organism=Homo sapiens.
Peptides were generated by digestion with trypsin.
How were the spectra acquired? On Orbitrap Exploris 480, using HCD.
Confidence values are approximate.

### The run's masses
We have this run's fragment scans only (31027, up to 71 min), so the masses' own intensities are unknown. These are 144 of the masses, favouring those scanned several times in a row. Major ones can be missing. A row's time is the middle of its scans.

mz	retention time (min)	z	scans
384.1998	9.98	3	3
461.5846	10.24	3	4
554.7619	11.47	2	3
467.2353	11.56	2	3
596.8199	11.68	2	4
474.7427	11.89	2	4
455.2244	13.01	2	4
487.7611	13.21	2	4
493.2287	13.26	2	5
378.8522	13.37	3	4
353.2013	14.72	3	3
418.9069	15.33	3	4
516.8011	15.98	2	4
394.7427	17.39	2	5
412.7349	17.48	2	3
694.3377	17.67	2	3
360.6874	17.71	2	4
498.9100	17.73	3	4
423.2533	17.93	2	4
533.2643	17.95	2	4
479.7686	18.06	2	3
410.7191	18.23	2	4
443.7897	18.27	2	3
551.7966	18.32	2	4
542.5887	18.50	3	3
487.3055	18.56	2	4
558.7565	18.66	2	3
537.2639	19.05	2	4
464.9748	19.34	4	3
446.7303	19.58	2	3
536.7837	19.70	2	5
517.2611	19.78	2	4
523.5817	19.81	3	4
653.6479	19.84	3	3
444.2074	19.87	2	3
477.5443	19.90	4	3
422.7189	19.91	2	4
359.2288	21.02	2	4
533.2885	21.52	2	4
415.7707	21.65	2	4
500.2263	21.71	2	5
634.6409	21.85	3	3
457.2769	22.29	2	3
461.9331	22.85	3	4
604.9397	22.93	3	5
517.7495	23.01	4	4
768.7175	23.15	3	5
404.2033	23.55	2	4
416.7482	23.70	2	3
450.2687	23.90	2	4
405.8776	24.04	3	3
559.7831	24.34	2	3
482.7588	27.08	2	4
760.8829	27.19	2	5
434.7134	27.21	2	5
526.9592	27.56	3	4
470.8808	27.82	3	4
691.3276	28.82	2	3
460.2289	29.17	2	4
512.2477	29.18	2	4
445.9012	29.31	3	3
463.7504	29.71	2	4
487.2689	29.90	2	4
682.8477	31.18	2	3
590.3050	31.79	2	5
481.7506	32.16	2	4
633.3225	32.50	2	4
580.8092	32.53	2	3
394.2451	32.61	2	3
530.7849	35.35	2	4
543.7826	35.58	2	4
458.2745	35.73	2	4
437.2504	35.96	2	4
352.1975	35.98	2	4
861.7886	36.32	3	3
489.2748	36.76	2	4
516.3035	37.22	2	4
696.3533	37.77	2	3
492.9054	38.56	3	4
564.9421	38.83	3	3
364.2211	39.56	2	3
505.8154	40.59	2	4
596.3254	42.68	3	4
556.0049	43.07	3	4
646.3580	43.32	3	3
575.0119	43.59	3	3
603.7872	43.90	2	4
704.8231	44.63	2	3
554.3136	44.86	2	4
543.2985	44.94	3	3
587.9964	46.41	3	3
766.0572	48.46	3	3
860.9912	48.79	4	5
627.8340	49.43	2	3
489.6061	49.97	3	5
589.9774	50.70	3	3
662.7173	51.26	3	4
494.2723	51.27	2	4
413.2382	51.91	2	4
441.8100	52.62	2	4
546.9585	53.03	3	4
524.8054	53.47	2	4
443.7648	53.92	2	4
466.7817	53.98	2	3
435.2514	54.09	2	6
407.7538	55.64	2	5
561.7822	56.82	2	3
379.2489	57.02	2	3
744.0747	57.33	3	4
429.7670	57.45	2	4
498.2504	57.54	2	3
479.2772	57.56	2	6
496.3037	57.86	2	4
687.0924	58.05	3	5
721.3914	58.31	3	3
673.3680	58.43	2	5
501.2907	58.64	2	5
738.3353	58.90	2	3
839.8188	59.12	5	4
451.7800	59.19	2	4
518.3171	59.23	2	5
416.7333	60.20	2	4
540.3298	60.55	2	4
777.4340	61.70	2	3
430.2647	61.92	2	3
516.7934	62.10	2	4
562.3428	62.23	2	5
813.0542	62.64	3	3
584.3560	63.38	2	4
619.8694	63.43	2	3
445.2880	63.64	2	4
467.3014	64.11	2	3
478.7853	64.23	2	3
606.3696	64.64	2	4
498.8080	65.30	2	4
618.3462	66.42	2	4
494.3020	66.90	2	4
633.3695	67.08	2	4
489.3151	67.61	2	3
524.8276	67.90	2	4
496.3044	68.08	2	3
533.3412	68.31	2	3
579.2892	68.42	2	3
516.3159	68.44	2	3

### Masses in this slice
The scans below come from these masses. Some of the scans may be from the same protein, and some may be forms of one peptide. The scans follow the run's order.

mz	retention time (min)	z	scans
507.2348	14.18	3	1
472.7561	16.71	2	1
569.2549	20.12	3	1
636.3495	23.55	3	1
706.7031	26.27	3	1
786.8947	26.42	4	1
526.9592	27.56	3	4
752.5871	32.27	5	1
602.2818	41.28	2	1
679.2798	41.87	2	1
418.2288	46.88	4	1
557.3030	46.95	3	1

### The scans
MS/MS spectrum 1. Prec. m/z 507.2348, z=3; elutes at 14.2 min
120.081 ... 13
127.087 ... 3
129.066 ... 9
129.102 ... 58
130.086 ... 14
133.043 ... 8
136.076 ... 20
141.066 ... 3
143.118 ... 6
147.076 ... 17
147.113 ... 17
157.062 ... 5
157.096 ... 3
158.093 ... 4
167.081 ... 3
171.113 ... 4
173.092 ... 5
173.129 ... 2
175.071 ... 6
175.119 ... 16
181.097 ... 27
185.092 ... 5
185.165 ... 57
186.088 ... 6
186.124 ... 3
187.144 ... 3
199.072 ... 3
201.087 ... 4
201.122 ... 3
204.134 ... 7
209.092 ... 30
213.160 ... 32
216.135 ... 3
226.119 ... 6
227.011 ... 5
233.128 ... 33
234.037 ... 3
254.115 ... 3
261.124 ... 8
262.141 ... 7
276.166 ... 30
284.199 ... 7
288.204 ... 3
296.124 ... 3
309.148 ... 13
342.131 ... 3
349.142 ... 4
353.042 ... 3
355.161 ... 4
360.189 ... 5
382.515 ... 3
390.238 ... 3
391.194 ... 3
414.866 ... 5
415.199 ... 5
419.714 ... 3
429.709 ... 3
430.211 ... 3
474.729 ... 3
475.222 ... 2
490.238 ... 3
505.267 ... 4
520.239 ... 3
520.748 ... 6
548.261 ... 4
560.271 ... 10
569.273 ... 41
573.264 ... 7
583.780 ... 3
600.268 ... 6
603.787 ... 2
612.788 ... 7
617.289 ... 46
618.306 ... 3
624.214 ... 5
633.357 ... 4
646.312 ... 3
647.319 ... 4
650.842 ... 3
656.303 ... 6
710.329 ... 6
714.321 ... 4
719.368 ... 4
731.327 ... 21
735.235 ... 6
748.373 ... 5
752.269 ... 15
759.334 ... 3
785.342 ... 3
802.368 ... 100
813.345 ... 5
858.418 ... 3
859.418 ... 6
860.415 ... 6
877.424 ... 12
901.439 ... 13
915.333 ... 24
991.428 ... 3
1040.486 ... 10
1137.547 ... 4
Best match: (pyro)-QPSSPYEDKDKDK
How sure: 0.99
Source protein: Serine/arginine repetitive matrix protein 2 (SRRM2, Q9UQ35)
Marked peaks: 129.102 is y1-H2O; 569.273 is y9++; 209.092 is b2; 181.097 is a2; 136.076 is immonium Y; 147.113 is y1; 130.086 is y1-NH3; 877.424 is y7; 1040.486 is y8; 560.271 is y9-H2O++; 612.788 is y10++; 262.141 is y2; 656.303 is y11++; 520.748 is y8++; 860.415 is y7-H2O 13C; 859.418 is y7-H2O; 748.373 is y6; 633.357 is y5; 505.267 is y4; 1137.547 is y9; 390.238 is y3; 296.124 is b3; 430.211 is y7-H2O++; 603.787 is y10-H2O++
Probable second peptide in the scan: IVANPEDTR [z=2] - 175.119 is y1; 213.160 is b2; 276.166 is y2; 284.199 is b3; 391.194 is y3; 520.239 is y4; 617.289 is y5; 731.327 is y6; 802.368 is y7; 901.439 is y8

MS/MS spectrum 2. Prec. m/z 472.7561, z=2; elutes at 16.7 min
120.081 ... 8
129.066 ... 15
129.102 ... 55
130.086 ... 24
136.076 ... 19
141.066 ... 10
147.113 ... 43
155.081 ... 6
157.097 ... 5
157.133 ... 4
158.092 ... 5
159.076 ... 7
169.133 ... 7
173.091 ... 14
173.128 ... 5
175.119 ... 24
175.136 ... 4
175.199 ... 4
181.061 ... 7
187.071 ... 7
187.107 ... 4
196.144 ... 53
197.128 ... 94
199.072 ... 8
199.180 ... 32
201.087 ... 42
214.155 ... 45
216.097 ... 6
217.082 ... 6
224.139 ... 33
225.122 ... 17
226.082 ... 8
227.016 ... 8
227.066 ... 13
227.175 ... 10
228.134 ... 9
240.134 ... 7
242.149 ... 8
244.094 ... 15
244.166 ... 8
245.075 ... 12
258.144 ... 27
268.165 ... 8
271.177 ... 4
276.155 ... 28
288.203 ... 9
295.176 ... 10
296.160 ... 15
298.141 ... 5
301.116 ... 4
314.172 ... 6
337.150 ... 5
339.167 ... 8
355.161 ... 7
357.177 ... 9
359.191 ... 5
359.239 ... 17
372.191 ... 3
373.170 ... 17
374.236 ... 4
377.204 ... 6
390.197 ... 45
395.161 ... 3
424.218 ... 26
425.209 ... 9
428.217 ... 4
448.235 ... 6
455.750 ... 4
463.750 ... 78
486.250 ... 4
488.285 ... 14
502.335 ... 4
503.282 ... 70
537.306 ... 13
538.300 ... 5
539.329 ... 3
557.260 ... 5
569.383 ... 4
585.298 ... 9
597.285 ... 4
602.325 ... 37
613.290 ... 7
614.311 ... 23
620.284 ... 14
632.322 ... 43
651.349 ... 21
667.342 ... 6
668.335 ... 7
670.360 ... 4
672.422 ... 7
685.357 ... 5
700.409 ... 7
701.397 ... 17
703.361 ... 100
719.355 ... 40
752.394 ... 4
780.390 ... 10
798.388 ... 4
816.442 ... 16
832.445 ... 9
Best match: QLAELNEK
How sure: 0.99
Source protein: Serine/arginine repetitive matrix protein 2 (SRRM2, Q9UQ35)
Marked peaks: 703.361 is y6; 463.750 is precursor-H2O++; 503.282 is y4; 129.102 is y1-H2O; 214.155 is a2; 390.197 is y3; 147.113 is y1; 632.322 is y5; 201.087 is internal-AE; 224.139 is b2-H2O; 276.155 is y2; 258.144 is y2-H2O; 424.218 is b4-H2O; 130.086 is y1-NH3; 614.311 is y5-H2O; 651.349 is b6-H2O; 225.122 is b2-NH3; 373.170 is y3-NH3; 816.442 is y7; 296.160 is b3-NH3; 244.094 is internal-NE; 173.091 is internal-AE-CO; 537.306 is b5-H2O; 295.176 is b3-H2O; 780.390 is b7-H2O; 357.177 is internal-ELN; 228.134 is internal-LN; 242.149 is b2; 226.082 is internal-NE-H2O; 339.167 is internal-ELN-H2O; 216.097 is internal-NE-CO; 314.172 is internal-LAE; 486.250 is y4-NH3; 372.191 is y3-H2O

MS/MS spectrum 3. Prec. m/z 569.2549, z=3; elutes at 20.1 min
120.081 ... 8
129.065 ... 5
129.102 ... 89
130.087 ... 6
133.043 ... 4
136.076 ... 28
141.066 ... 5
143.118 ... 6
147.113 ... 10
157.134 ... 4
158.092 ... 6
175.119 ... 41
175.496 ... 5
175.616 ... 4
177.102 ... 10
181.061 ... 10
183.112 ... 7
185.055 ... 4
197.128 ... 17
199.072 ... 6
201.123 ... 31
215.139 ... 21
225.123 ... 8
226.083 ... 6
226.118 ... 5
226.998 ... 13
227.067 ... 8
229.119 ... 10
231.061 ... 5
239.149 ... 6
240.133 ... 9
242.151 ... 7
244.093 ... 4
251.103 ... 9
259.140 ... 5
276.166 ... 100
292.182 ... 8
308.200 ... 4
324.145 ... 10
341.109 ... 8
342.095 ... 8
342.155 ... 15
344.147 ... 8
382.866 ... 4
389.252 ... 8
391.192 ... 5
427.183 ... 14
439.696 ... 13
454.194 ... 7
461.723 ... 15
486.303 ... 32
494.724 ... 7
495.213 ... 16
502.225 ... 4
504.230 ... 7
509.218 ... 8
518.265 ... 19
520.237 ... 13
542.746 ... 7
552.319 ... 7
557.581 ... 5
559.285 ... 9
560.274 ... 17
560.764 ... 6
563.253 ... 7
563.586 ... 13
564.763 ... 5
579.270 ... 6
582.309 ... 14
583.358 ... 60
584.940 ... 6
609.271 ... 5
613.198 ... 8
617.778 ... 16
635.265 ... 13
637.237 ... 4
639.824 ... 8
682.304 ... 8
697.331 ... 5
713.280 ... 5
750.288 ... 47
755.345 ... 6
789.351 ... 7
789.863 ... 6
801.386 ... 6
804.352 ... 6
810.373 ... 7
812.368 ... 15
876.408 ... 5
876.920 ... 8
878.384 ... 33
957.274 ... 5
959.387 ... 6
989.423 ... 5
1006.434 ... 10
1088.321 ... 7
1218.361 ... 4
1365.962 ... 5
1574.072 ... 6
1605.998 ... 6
Best match: QDDIDLQKDDEDTR
How sure: 0.99
Source protein: Telomeric repeat-binding factor 2-interacting protein 1 (TERF2IP, Q9NYB0)
Marked peaks: 276.166 is y2; 750.288 is y6; 175.119 is y1; 878.384 is y7; 560.274 is y9++; 495.213 is y8-NH3++; 617.778 is y10++; 520.237 is y4; 563.586 is precursor-NH3+++; 439.696 is y7++; 635.265 is y5; 1006.434 is y8; 344.147 is internal-DDI; 682.304 is b6-H2O; 227.067 is b2-NH3; 341.109 is b3-H2O; 342.095 is b3-NH3; 454.194 is b4-H2O; 789.351 is y13++; 810.373 is b7-H2O; 494.724 is y8-H2O++; 563.253 is precursor-H2O+++; 226.083 is b2-H2O; 158.092 is y1-NH3; 259.140 is y2-NH3; 989.423 is y8-NH3; 391.192 is y3; 609.271 is y10-NH3++; 502.225 is y4-H2O; 244.093 is b2

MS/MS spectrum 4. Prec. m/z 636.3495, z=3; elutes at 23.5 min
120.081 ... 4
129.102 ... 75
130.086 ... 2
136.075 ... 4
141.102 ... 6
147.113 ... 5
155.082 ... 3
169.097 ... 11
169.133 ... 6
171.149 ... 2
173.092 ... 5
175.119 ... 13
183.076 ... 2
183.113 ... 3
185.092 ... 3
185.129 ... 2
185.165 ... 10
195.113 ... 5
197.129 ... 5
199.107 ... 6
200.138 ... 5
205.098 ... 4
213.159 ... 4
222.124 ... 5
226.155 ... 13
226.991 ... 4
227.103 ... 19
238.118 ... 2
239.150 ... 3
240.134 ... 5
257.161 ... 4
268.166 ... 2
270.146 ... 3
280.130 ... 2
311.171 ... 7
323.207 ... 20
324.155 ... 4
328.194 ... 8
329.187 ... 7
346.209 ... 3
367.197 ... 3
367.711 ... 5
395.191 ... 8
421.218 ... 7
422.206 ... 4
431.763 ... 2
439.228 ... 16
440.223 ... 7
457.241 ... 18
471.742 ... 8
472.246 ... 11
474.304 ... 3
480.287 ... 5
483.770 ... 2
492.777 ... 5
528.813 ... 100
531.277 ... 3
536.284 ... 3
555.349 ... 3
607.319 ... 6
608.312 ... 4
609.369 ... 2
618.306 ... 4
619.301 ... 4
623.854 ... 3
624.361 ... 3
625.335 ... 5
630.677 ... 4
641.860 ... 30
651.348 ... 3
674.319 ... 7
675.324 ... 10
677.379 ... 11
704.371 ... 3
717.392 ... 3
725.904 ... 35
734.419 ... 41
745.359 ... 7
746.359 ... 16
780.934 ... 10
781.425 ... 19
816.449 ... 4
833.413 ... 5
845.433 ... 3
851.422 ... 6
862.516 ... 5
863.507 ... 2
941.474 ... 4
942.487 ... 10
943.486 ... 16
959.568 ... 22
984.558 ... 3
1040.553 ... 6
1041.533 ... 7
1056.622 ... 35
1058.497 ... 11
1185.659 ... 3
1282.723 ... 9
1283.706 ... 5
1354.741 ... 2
Best match: EAKQPAPEPPKPYSLVR
How sure: 0.99
Source protein: Serine/arginine repetitive matrix protein 2 (SRRM2, Q9UQ35)
Marked peaks: 528.813 is y9++; 734.419 is y6; 725.904 is y13++; 1056.622 is y9; 641.860 is y11++; 959.568 is y8; 323.207 is internal-PPK; 227.103 is internal-PE; 781.425 is y14-NH3++; 457.241 is b4; 439.228 is b4-H2O; 226.155 is internal-PK; 175.119 is y1; 169.097 is internal-PA; 677.379 is y12++; 185.165 is internal-LV-CO; 780.934 is y14-H2O++; 1282.723 is y11; 395.191 is internal-PAPE; 311.171 is b3-H2O; 329.187 is b3; 141.102 is internal-PA-CO; 607.319 is b6-H2O; 199.107 is internal-PE-CO; 851.422 is b8; 480.287 is y8++; 367.711 is y6++; 862.516 is y7; 200.138 is internal-AK; 833.413 is b8-H2O; 173.092 is a2; 625.335 is b6; 195.113 is internal-PP; 213.159 is internal-LV; 324.155 is internal-PEP; 136.075 is immonium Y; 257.161 is y2-NH3; 630.677 is precursor-NH3+++; 474.304 is y4; 704.371 is b7-H2O; 536.284 is b5-H2O; 717.392 is y6-NH3; 1185.659 is y10; 431.763 is y7++; 183.076 is b2-H2O

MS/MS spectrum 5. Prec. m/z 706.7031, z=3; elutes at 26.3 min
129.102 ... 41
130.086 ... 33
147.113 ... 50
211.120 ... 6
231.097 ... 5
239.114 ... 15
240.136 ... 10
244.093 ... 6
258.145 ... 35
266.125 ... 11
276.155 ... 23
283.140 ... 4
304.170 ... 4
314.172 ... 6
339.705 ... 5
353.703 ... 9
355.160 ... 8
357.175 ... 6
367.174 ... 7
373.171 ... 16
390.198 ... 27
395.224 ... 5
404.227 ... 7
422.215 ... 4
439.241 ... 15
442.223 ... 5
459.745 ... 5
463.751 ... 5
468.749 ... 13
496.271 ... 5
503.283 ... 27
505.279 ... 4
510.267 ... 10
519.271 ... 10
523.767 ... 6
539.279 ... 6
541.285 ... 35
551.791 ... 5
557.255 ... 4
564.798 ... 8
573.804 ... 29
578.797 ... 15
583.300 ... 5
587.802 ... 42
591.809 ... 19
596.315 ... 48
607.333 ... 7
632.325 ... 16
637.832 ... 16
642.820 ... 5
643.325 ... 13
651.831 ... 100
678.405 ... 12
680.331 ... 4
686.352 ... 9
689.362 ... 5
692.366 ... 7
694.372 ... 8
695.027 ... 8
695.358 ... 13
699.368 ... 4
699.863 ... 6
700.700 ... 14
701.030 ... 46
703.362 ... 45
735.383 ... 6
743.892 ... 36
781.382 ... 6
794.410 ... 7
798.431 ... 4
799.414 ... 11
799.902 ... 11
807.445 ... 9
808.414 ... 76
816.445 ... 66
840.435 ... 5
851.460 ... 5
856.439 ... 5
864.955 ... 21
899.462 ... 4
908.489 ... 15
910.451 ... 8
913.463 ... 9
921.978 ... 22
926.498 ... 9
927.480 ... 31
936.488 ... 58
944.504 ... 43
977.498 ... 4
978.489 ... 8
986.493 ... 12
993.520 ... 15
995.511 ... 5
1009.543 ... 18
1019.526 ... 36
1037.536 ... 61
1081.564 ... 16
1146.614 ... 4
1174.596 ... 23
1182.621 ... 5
Against scan 2, the neutral mass is about 1173.59 Da heavier. Shared peaks include that scan's y1, y2, y3, y4, y5, y6 and y7.
Best match: PGQRPAVTETHQLAELNEK
How sure: 0.99
Source protein: Serine/arginine repetitive matrix protein 2 (SRRM2, Q9UQ35)
Marked peaks: 651.831 is b12++; 808.414 is b15++; 816.445 is y7; 1037.536 is b10; 936.488 is b9; 147.113 is y1; 701.030 is precursor-NH3+++; 703.362 is y6; 944.504 is y8; 587.802 is b11++; 129.102 is y1-H2O; 743.892 is b14++; 1019.526 is b10-H2O; 541.285 is y9++; 258.145 is y2-H2O; 130.086 is y1-NH3; 927.480 is y8-NH3; 503.283 is y4; 390.198 is y3; 276.155 is y2; 1174.596 is b11; 921.978 is b17++; 864.955 is b16++; 591.809 is y10++; 1009.543 is a10; 632.325 is y5; 1081.564 is y9; 373.171 is y3-NH3; 439.241 is b4; 908.489 is a9; 239.114 is internal-TH; 578.797 is b11-H2O++; 700.700 is precursor-H2O+++; 468.749 is b9++; 986.493 is b18++; 799.902 is b15-NH3++; 266.125 is internal-HQ; 799.414 is y7-NH3; 519.271 is b10++; 510.267 is b10-H2O++; 353.703 is b7++; 926.498 is y8-H2O; 807.445 is b8; 913.463 is b17-NH3++; 607.333 is b6; 367.174 is internal-THQ; 404.227 is b8++; 314.172 is internal-LAE; 357.175 is internal-ELN; 244.093 is internal-NE; 735.383 is b14-NH3++; 211.120 is b4-H2O++; 699.863 is b13-NH3++; 463.751 is y8-H2O++; 840.435 is y15++; 395.224 is b8-H2O++; 231.097 is internal-TE; 1182.621 is y10; 856.439 is b16-NH3++; 642.820 is b12-H2O++; 459.745 is b9-H2O++; 583.300 is y10-NH3++; 977.498 is b18-H2O++; 798.431 is y7-H2O; 283.140 is b3; 304.170 is b6++; 699.368 is b13-H2O++; 422.215 is b4-NH3

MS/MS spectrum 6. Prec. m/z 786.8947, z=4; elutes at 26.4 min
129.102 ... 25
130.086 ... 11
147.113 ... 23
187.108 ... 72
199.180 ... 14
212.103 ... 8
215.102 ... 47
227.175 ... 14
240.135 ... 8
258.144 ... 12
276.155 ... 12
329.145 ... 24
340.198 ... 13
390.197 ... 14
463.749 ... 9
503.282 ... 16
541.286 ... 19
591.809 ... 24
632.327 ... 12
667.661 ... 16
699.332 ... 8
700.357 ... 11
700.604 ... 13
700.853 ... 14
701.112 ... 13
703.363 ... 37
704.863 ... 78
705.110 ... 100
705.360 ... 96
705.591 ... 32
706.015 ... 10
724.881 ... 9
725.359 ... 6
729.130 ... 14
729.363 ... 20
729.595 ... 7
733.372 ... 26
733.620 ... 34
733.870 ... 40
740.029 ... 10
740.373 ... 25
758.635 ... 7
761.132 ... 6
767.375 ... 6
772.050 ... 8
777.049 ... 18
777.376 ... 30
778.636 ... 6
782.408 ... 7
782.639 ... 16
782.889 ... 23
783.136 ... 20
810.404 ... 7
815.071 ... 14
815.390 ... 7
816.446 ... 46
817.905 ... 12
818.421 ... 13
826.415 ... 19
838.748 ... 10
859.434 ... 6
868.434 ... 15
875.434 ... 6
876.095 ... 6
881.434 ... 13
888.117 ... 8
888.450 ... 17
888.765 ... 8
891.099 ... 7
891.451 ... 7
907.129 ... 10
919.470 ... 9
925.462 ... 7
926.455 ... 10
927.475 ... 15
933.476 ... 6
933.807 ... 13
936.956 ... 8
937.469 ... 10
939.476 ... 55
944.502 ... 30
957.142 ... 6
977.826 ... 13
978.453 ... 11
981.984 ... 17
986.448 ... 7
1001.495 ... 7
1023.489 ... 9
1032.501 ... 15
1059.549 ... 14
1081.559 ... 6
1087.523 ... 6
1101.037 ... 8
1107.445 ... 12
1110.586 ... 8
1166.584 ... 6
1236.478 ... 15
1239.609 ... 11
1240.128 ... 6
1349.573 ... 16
Relative to scan 5, the neutral mass is about 1026.46 Da heavier. The peaks in common include that scan's y4, y5, y6, y7, y8, y9, y9++ and y10++. Shifted by that mass, divided by the ion's charge: scan 5's b9++ to 981.984 (b19++ here), b10++ to 1032.501 (b20++ here), b11++ to 1101.037 (b21++ here).
Best match: DVNPGGKEETPGQRPAVTETHQLAELNEK
How sure: 0.99
Source protein: Serine/arginine repetitive matrix protein 2 (SRRM2, Q9UQ35)
Marked peaks: 705.110 is y26++++ 13C; 705.360 is y26++++ 13C2; 704.863 is y26++++; 187.108 is a2; 939.476 is y26+++; 215.102 is b2; 816.446 is y7; 733.870 is y27++++ 13C2; 703.363 is y6; 733.620 is y27++++ 13C; 944.502 is y8; 777.376 is b22+++ 13C; 733.372 is y27++++; 129.102 is y1-H2O; 591.809 is y10++; 329.145 is b3; 147.113 is y1; 782.889 is precursor-NH3++++ 13C; 783.136 is precursor-NH3++++ 13C2; 541.286 is y9++; 826.415 is y22+++; 777.049 is b22+++; 981.984 is b19++; 888.450 is y24+++ 13C; 782.639 is precursor-NH3++++; 503.282 is y4; 1032.501 is b20++; 927.475 is y8-NH3; 1059.549 is y19++; 390.197 is y3; 881.434 is b25+++; 340.198 is internal-PGGK; 632.327 is y5; 258.144 is y2-H2O; 276.155 is y2; 130.086 is y1-NH3; 907.129 is y25+++; 1023.489 is b20-H2O++; 463.749 is y8-H2O++; 1101.037 is b21++; 212.103 is internal-PGG; 888.117 is y24+++; 1081.559 is y9; 957.142 is b27+++

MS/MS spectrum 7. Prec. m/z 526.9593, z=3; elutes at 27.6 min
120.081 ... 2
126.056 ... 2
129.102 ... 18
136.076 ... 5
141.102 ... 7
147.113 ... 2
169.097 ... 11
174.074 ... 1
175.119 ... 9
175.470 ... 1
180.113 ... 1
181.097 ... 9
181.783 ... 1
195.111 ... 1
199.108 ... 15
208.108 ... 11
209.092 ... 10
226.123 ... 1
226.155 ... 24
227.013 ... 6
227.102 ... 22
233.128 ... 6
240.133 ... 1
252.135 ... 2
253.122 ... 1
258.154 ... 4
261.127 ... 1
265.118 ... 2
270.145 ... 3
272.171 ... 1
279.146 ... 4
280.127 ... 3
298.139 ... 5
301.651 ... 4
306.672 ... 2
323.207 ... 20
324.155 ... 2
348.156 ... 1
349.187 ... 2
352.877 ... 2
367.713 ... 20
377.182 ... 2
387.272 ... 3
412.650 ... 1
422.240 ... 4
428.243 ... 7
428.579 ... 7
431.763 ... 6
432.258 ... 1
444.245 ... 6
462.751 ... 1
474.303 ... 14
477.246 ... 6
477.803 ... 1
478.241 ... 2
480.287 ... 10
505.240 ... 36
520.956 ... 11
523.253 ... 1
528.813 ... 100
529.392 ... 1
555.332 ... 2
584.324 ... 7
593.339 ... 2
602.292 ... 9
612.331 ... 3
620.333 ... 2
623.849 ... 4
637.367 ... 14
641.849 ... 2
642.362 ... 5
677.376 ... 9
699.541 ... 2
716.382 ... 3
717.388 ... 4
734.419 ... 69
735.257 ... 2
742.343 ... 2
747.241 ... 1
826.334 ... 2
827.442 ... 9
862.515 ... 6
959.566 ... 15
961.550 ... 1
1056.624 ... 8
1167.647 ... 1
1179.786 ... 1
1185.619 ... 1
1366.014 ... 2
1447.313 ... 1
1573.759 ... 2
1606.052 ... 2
Relative to scan 4, the neutral mass is about 328.17 Da lighter. Recurring here: scan 4's y6++, y7, y7++, y8, y8++, y9, y9++ and y12++. Shifted by that mass: that scan's b8 to 523.253 (b5 here).
Best match: QPAPEPPKPYSLVR
How sure: 0.99
Source protein: Serine/arginine repetitive matrix protein 2 (SRRM2, Q9UQ35)
Marked peaks: 528.813 is y9++; 734.419 is y6; 505.240 is b5-H2O; 226.155 is internal-PK; 227.102 is internal-PE; 367.713 is y6++; 323.207 is internal-PPK; 959.566 is y8; 199.108 is internal-PE-CO; 637.367 is y5; 474.303 is y4; 208.108 is b2-H2O; 520.956 is precursor-H2O+++; 169.097 is internal-PA; 209.092 is b2-NH3; 480.287 is y8++; 827.442 is b8-H2O; 175.119 is y1; 677.376 is y12++; 602.292 is b6-H2O; 1056.624 is y9; 428.579 is y11+++ 13C; 584.324 is y10-H2O++; 141.102 is internal-PA-CO; 428.243 is y11+++; 862.515 is y7; 431.763 is y7++; 298.139 is internal-APE; 136.076 is immonium Y; 717.388 is y6-NH3; 279.146 is b3-H2O; 387.272 is y3; 280.127 is b3-NH3; 377.182 is b4-NH3; 324.155 is internal-PEP; 593.339 is y10++; 462.751 is b9-H2O++; 523.253 is b5; 348.156 is internal-PYS; 1167.647 is y10-H2O; 195.111 is internal-PP

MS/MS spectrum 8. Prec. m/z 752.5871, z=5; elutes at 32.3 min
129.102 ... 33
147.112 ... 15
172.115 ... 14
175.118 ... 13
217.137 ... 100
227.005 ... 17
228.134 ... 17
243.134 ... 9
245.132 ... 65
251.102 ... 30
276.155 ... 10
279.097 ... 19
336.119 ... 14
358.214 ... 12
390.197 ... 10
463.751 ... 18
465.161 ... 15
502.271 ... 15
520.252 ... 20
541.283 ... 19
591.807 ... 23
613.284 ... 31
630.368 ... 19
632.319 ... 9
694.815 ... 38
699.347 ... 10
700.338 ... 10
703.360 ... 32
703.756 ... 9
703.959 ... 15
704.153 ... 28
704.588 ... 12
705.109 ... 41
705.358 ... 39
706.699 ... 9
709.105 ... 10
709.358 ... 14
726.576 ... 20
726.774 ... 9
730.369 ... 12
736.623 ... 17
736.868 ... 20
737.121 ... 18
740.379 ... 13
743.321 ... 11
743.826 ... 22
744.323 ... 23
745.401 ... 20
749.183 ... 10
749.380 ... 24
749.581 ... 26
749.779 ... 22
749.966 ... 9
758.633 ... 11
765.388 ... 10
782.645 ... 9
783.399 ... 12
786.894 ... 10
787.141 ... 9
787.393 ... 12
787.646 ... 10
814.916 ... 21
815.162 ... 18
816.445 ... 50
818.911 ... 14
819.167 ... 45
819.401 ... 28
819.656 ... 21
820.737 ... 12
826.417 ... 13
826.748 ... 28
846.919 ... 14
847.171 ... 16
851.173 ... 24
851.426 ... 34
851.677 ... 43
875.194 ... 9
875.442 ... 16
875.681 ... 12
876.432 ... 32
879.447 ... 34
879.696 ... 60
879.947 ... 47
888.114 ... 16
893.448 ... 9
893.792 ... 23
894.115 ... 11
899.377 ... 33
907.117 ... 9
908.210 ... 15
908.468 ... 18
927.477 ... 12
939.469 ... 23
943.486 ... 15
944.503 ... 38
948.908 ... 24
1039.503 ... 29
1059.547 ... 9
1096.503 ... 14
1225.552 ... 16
Against scan 6, this peptide measures about 614.35 Da heavier. Recurring here: scan 6's y8, y9++, y10++, y19++, y22+++, y24+++, y25+++ and y26+++. Shifted by that mass: scan 6's b3 to 943.486 (b8 here).
Best match: MLLEKDVNPGGKEETPGQRPAVTETHQLAELNEK
How sure: 0.99
Source protein: Serine/arginine repetitive matrix protein 2 (SRRM2, Q9UQ35)
Marked peaks: 217.137 is a2; 245.132 is b2; 816.445 is y7; 944.503 is y8; 129.102 is y1-H2O; 703.360 is y6; 826.748 is y22+++ 13C; 704.153 is y32^5 13C2; 749.581 is precursor-NH3^5 13C2; 749.380 is precursor-NH3^5 13C; 939.469 is y26+++; 591.807 is y10++; 749.779 is precursor-NH3^5 13C3; 541.283 is y9++; 463.751 is y8-H2O++; 888.114 is y24+++; 943.486 is b8; 703.959 is y32^5 13C; 147.112 is y1; 826.417 is y22+++; 740.379 is y20+++; 927.477 is y8-NH3; 358.214 is b3; 730.369 is b6; 783.399 is y21+++; 390.197 is y3; 276.155 is y2; 749.183 is precursor-NH3^5; 706.699 is y19+++; 703.756 is y32^5; 907.117 is y25+++; 893.448 is b25+++; 632.319 is y5; 1059.547 is y19++

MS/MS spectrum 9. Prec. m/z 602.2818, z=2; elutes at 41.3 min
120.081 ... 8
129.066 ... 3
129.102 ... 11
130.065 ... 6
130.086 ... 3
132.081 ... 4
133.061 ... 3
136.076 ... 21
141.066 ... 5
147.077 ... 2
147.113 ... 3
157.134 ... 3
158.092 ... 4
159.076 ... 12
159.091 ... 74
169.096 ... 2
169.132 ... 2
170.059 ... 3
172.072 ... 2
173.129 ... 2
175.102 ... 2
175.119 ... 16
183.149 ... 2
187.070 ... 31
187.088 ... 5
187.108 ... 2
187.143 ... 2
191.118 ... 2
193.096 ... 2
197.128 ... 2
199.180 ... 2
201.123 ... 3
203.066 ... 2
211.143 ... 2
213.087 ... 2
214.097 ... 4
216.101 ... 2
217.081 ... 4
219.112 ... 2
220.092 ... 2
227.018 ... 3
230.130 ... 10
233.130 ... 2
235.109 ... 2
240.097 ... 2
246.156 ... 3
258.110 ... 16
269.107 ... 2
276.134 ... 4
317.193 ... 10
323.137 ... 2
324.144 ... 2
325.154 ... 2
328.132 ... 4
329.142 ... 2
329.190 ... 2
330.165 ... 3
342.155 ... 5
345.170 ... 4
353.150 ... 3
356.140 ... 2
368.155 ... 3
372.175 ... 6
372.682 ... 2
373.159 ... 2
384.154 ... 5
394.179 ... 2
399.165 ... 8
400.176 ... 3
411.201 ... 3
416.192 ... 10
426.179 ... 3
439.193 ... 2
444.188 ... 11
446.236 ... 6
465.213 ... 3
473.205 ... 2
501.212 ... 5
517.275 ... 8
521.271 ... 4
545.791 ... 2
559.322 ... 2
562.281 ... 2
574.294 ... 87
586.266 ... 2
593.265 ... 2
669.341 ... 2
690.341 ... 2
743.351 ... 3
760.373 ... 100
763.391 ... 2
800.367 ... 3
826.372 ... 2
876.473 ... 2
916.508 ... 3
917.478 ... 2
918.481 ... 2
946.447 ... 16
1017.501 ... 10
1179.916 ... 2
Best match: GEAWWGAEAAR
How sure: 0.99
Source protein: ADP-ribosylation factor-like protein 10 (ARL10, Q8N8L6)
Marked peaks: 760.373 is y7; 574.294 is y6; 159.091 is immonium W; 187.070 is b2; 175.119 is y1; 946.447 is y8; 258.110 is b3; 159.076 is a2; 444.188 is b4; 416.192 is a4; 317.193 is y3; 517.275 is y5; 446.236 is y4; 372.175 is y7-NH3++; 158.092 is y1-NH3; 246.156 is y2; 743.351 is y7-NH3; 129.066 is internal-GA; 426.179 is b4-H2O; 465.213 is y8-NH3++; 240.097 is b3-H2O

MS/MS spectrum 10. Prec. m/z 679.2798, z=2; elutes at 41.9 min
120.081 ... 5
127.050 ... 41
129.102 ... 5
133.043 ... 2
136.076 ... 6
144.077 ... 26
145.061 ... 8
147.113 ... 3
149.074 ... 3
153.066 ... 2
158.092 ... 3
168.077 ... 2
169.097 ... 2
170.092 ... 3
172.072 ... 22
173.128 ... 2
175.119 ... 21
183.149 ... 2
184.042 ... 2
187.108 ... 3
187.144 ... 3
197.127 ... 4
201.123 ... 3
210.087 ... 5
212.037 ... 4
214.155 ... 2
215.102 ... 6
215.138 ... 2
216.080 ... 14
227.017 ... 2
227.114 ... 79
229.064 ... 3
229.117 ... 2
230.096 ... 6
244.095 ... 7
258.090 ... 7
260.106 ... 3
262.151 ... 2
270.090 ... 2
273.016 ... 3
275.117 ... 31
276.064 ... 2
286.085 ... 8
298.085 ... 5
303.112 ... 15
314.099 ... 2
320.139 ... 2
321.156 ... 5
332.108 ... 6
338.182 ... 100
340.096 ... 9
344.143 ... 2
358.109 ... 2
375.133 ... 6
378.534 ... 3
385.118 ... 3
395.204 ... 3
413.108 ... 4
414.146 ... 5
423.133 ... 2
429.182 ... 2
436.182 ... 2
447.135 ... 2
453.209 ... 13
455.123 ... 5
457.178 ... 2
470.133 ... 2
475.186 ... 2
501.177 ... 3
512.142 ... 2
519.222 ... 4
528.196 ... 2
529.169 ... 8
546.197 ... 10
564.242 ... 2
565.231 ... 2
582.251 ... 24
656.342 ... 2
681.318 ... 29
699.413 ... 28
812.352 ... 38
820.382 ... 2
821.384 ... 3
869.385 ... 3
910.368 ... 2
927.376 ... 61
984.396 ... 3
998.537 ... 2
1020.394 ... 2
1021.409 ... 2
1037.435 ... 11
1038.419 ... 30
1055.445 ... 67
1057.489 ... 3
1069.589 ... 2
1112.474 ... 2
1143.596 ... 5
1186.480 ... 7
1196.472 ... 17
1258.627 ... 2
Best match: none found

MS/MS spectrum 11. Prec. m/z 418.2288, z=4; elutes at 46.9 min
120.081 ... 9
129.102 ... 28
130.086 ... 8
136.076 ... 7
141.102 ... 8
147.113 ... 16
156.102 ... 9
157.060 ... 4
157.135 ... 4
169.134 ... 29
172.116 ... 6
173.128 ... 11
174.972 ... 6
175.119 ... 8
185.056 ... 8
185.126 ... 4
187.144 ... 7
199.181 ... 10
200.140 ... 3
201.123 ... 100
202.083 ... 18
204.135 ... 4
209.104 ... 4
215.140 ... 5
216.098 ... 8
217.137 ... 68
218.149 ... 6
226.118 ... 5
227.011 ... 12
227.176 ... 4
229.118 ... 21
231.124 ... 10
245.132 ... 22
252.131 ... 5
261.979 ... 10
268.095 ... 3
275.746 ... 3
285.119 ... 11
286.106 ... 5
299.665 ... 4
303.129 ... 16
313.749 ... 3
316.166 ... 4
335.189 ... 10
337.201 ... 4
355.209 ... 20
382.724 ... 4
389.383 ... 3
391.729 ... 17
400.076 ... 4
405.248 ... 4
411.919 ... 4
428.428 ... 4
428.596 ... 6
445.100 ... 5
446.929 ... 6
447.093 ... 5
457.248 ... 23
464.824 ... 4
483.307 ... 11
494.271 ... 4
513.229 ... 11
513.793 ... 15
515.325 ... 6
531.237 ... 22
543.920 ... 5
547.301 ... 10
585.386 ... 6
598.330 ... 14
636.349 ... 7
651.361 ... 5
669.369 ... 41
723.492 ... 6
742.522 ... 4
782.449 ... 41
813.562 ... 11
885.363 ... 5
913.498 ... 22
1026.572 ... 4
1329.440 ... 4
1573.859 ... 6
Best match: DISNTLIMLADKHAK
How sure: 0.99
Source protein: Metastasis-associated protein MTA3 (MTA3, Q9BTC8)
Marked peaks: 201.123 is a2; 217.137 is internal-IM-CO; 669.369 is y6; 782.449 is y7; 129.102 is y1-H2O; 457.248 is y8++; 245.132 is internal-IM; 531.237 is b5; 913.498 is y8; 229.118 is b2; 355.209 is y3; 202.083 is internal-SN; 391.729 is y7++; 303.129 is internal-SNT; 147.113 is y1; 513.793 is y9++; 598.330 is y5; 513.229 is b5-H2O; 483.307 is y4; 285.119 is internal-SNT-H2O; 335.189 is y6++; 199.181 is internal-LI-CO; 130.086 is y1-NH3; 216.098 is internal-NT; 187.144 is internal-TL-CO; 218.149 is y2; 215.140 is internal-TL; 651.361 is y6-H2O; 209.104 is internal-HA; 227.176 is internal-LI; 299.665 is y5++; 1026.572 is y9; 382.724 is y7-H2O++; 316.166 is internal-MLA; 337.201 is y3-H2O; 200.140 is y2-H2O

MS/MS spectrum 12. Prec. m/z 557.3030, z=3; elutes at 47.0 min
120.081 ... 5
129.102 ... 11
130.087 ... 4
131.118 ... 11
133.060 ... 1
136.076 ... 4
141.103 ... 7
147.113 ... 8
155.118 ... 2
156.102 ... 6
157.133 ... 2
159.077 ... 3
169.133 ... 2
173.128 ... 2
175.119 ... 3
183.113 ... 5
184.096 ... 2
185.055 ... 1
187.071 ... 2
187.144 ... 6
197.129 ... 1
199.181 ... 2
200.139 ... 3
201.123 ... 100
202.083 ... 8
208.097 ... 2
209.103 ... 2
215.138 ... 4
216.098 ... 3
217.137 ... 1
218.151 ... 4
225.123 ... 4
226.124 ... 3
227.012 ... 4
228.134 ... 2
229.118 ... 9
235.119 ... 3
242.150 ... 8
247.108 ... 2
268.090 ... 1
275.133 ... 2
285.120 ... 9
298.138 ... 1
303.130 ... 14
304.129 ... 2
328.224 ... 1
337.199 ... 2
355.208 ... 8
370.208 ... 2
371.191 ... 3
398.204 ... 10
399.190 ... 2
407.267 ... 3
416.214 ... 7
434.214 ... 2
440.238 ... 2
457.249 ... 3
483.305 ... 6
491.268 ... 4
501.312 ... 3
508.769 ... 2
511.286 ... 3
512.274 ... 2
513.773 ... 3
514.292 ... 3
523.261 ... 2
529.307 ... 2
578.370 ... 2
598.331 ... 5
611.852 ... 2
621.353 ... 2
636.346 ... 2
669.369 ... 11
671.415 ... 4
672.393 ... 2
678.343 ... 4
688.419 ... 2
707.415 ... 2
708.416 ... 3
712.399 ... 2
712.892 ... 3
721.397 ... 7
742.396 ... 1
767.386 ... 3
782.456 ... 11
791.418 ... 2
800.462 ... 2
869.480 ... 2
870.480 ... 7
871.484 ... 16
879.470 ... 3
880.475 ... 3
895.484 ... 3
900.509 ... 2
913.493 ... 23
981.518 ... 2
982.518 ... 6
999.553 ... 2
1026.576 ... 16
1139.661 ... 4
Same neutral mass as scan 11, in a different charge state and at about the same time. The peaks in common include that scan's y3, y4, y5, y6, y7, y8, y8++ and y9.
Best match: DISNTLIMLADKHAK
How sure: 0.99
Source protein: Metastasis-associated protein MTA3 (MTA3, Q9BTC8)
Marked peaks: 201.123 is a2; 913.493 is y8; 1026.576 is y9; 303.130 is internal-SNT; 782.456 is y7; 129.102 is y1-H2O; 669.369 is y6; 285.120 is internal-SNT-H2O; 229.118 is b2; 147.113 is y1; 202.083 is internal-SN; 355.208 is y3; 721.397 is y13++; 416.214 is internal-ISNT; 483.305 is y4; 187.144 is internal-TL-CO; 598.331 is y5; 215.138 is internal-TL; 218.151 is y2; 1139.661 is y10; 130.087 is y1-NH3; 159.077 is internal-AD-CO; 200.139 is y2-H2O; 216.098 is internal-NT; 457.249 is y8++; 895.484 is y8-H2O; 187.071 is internal-AD; 611.852 is y11-H2O++; 209.103 is internal-HA; 337.199 is y3-H2O; 328.224 is internal-TLI; 298.138 is b3-H2O; 197.129 is internal-TL-H2O

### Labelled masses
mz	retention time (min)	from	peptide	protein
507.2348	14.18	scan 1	(pyro)-QPSSPYEDKDKDK	SRRM2
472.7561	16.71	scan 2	QLAELNEK	SRRM2
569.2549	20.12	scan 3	QDDIDLQKDDEDTR	TERF2IP
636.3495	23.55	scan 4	EAKQPAPEPPKPYSLVR	SRRM2
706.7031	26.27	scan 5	PGQRPAVTETHQLAELNEK	SRRM2
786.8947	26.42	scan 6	DVNPGGKEETPGQRPAVTETHQLAELNEK	SRRM2
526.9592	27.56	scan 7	QPAPEPPKPYSLVR	SRRM2
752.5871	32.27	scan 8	MLLEKDVNPGGKEETPGQRPAVTETHQLAELNEK	SRRM2
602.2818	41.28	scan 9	GEAWWGAEAAR	ARL10
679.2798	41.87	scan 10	unassigned	-
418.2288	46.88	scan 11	DISNTLIMLADKHAK	MTA3
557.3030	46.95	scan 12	DISNTLIMLADKHAK	MTA3

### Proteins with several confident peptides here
- Scans 1, 2, 4, 5, 6, 7 and 8: 7 peptides of Serine/arginine repetitive matrix protein 2 (SRRM2, Q9UQ35). These scans cover residues 97-130, 159-175 and 330-342 of its 2752 residues.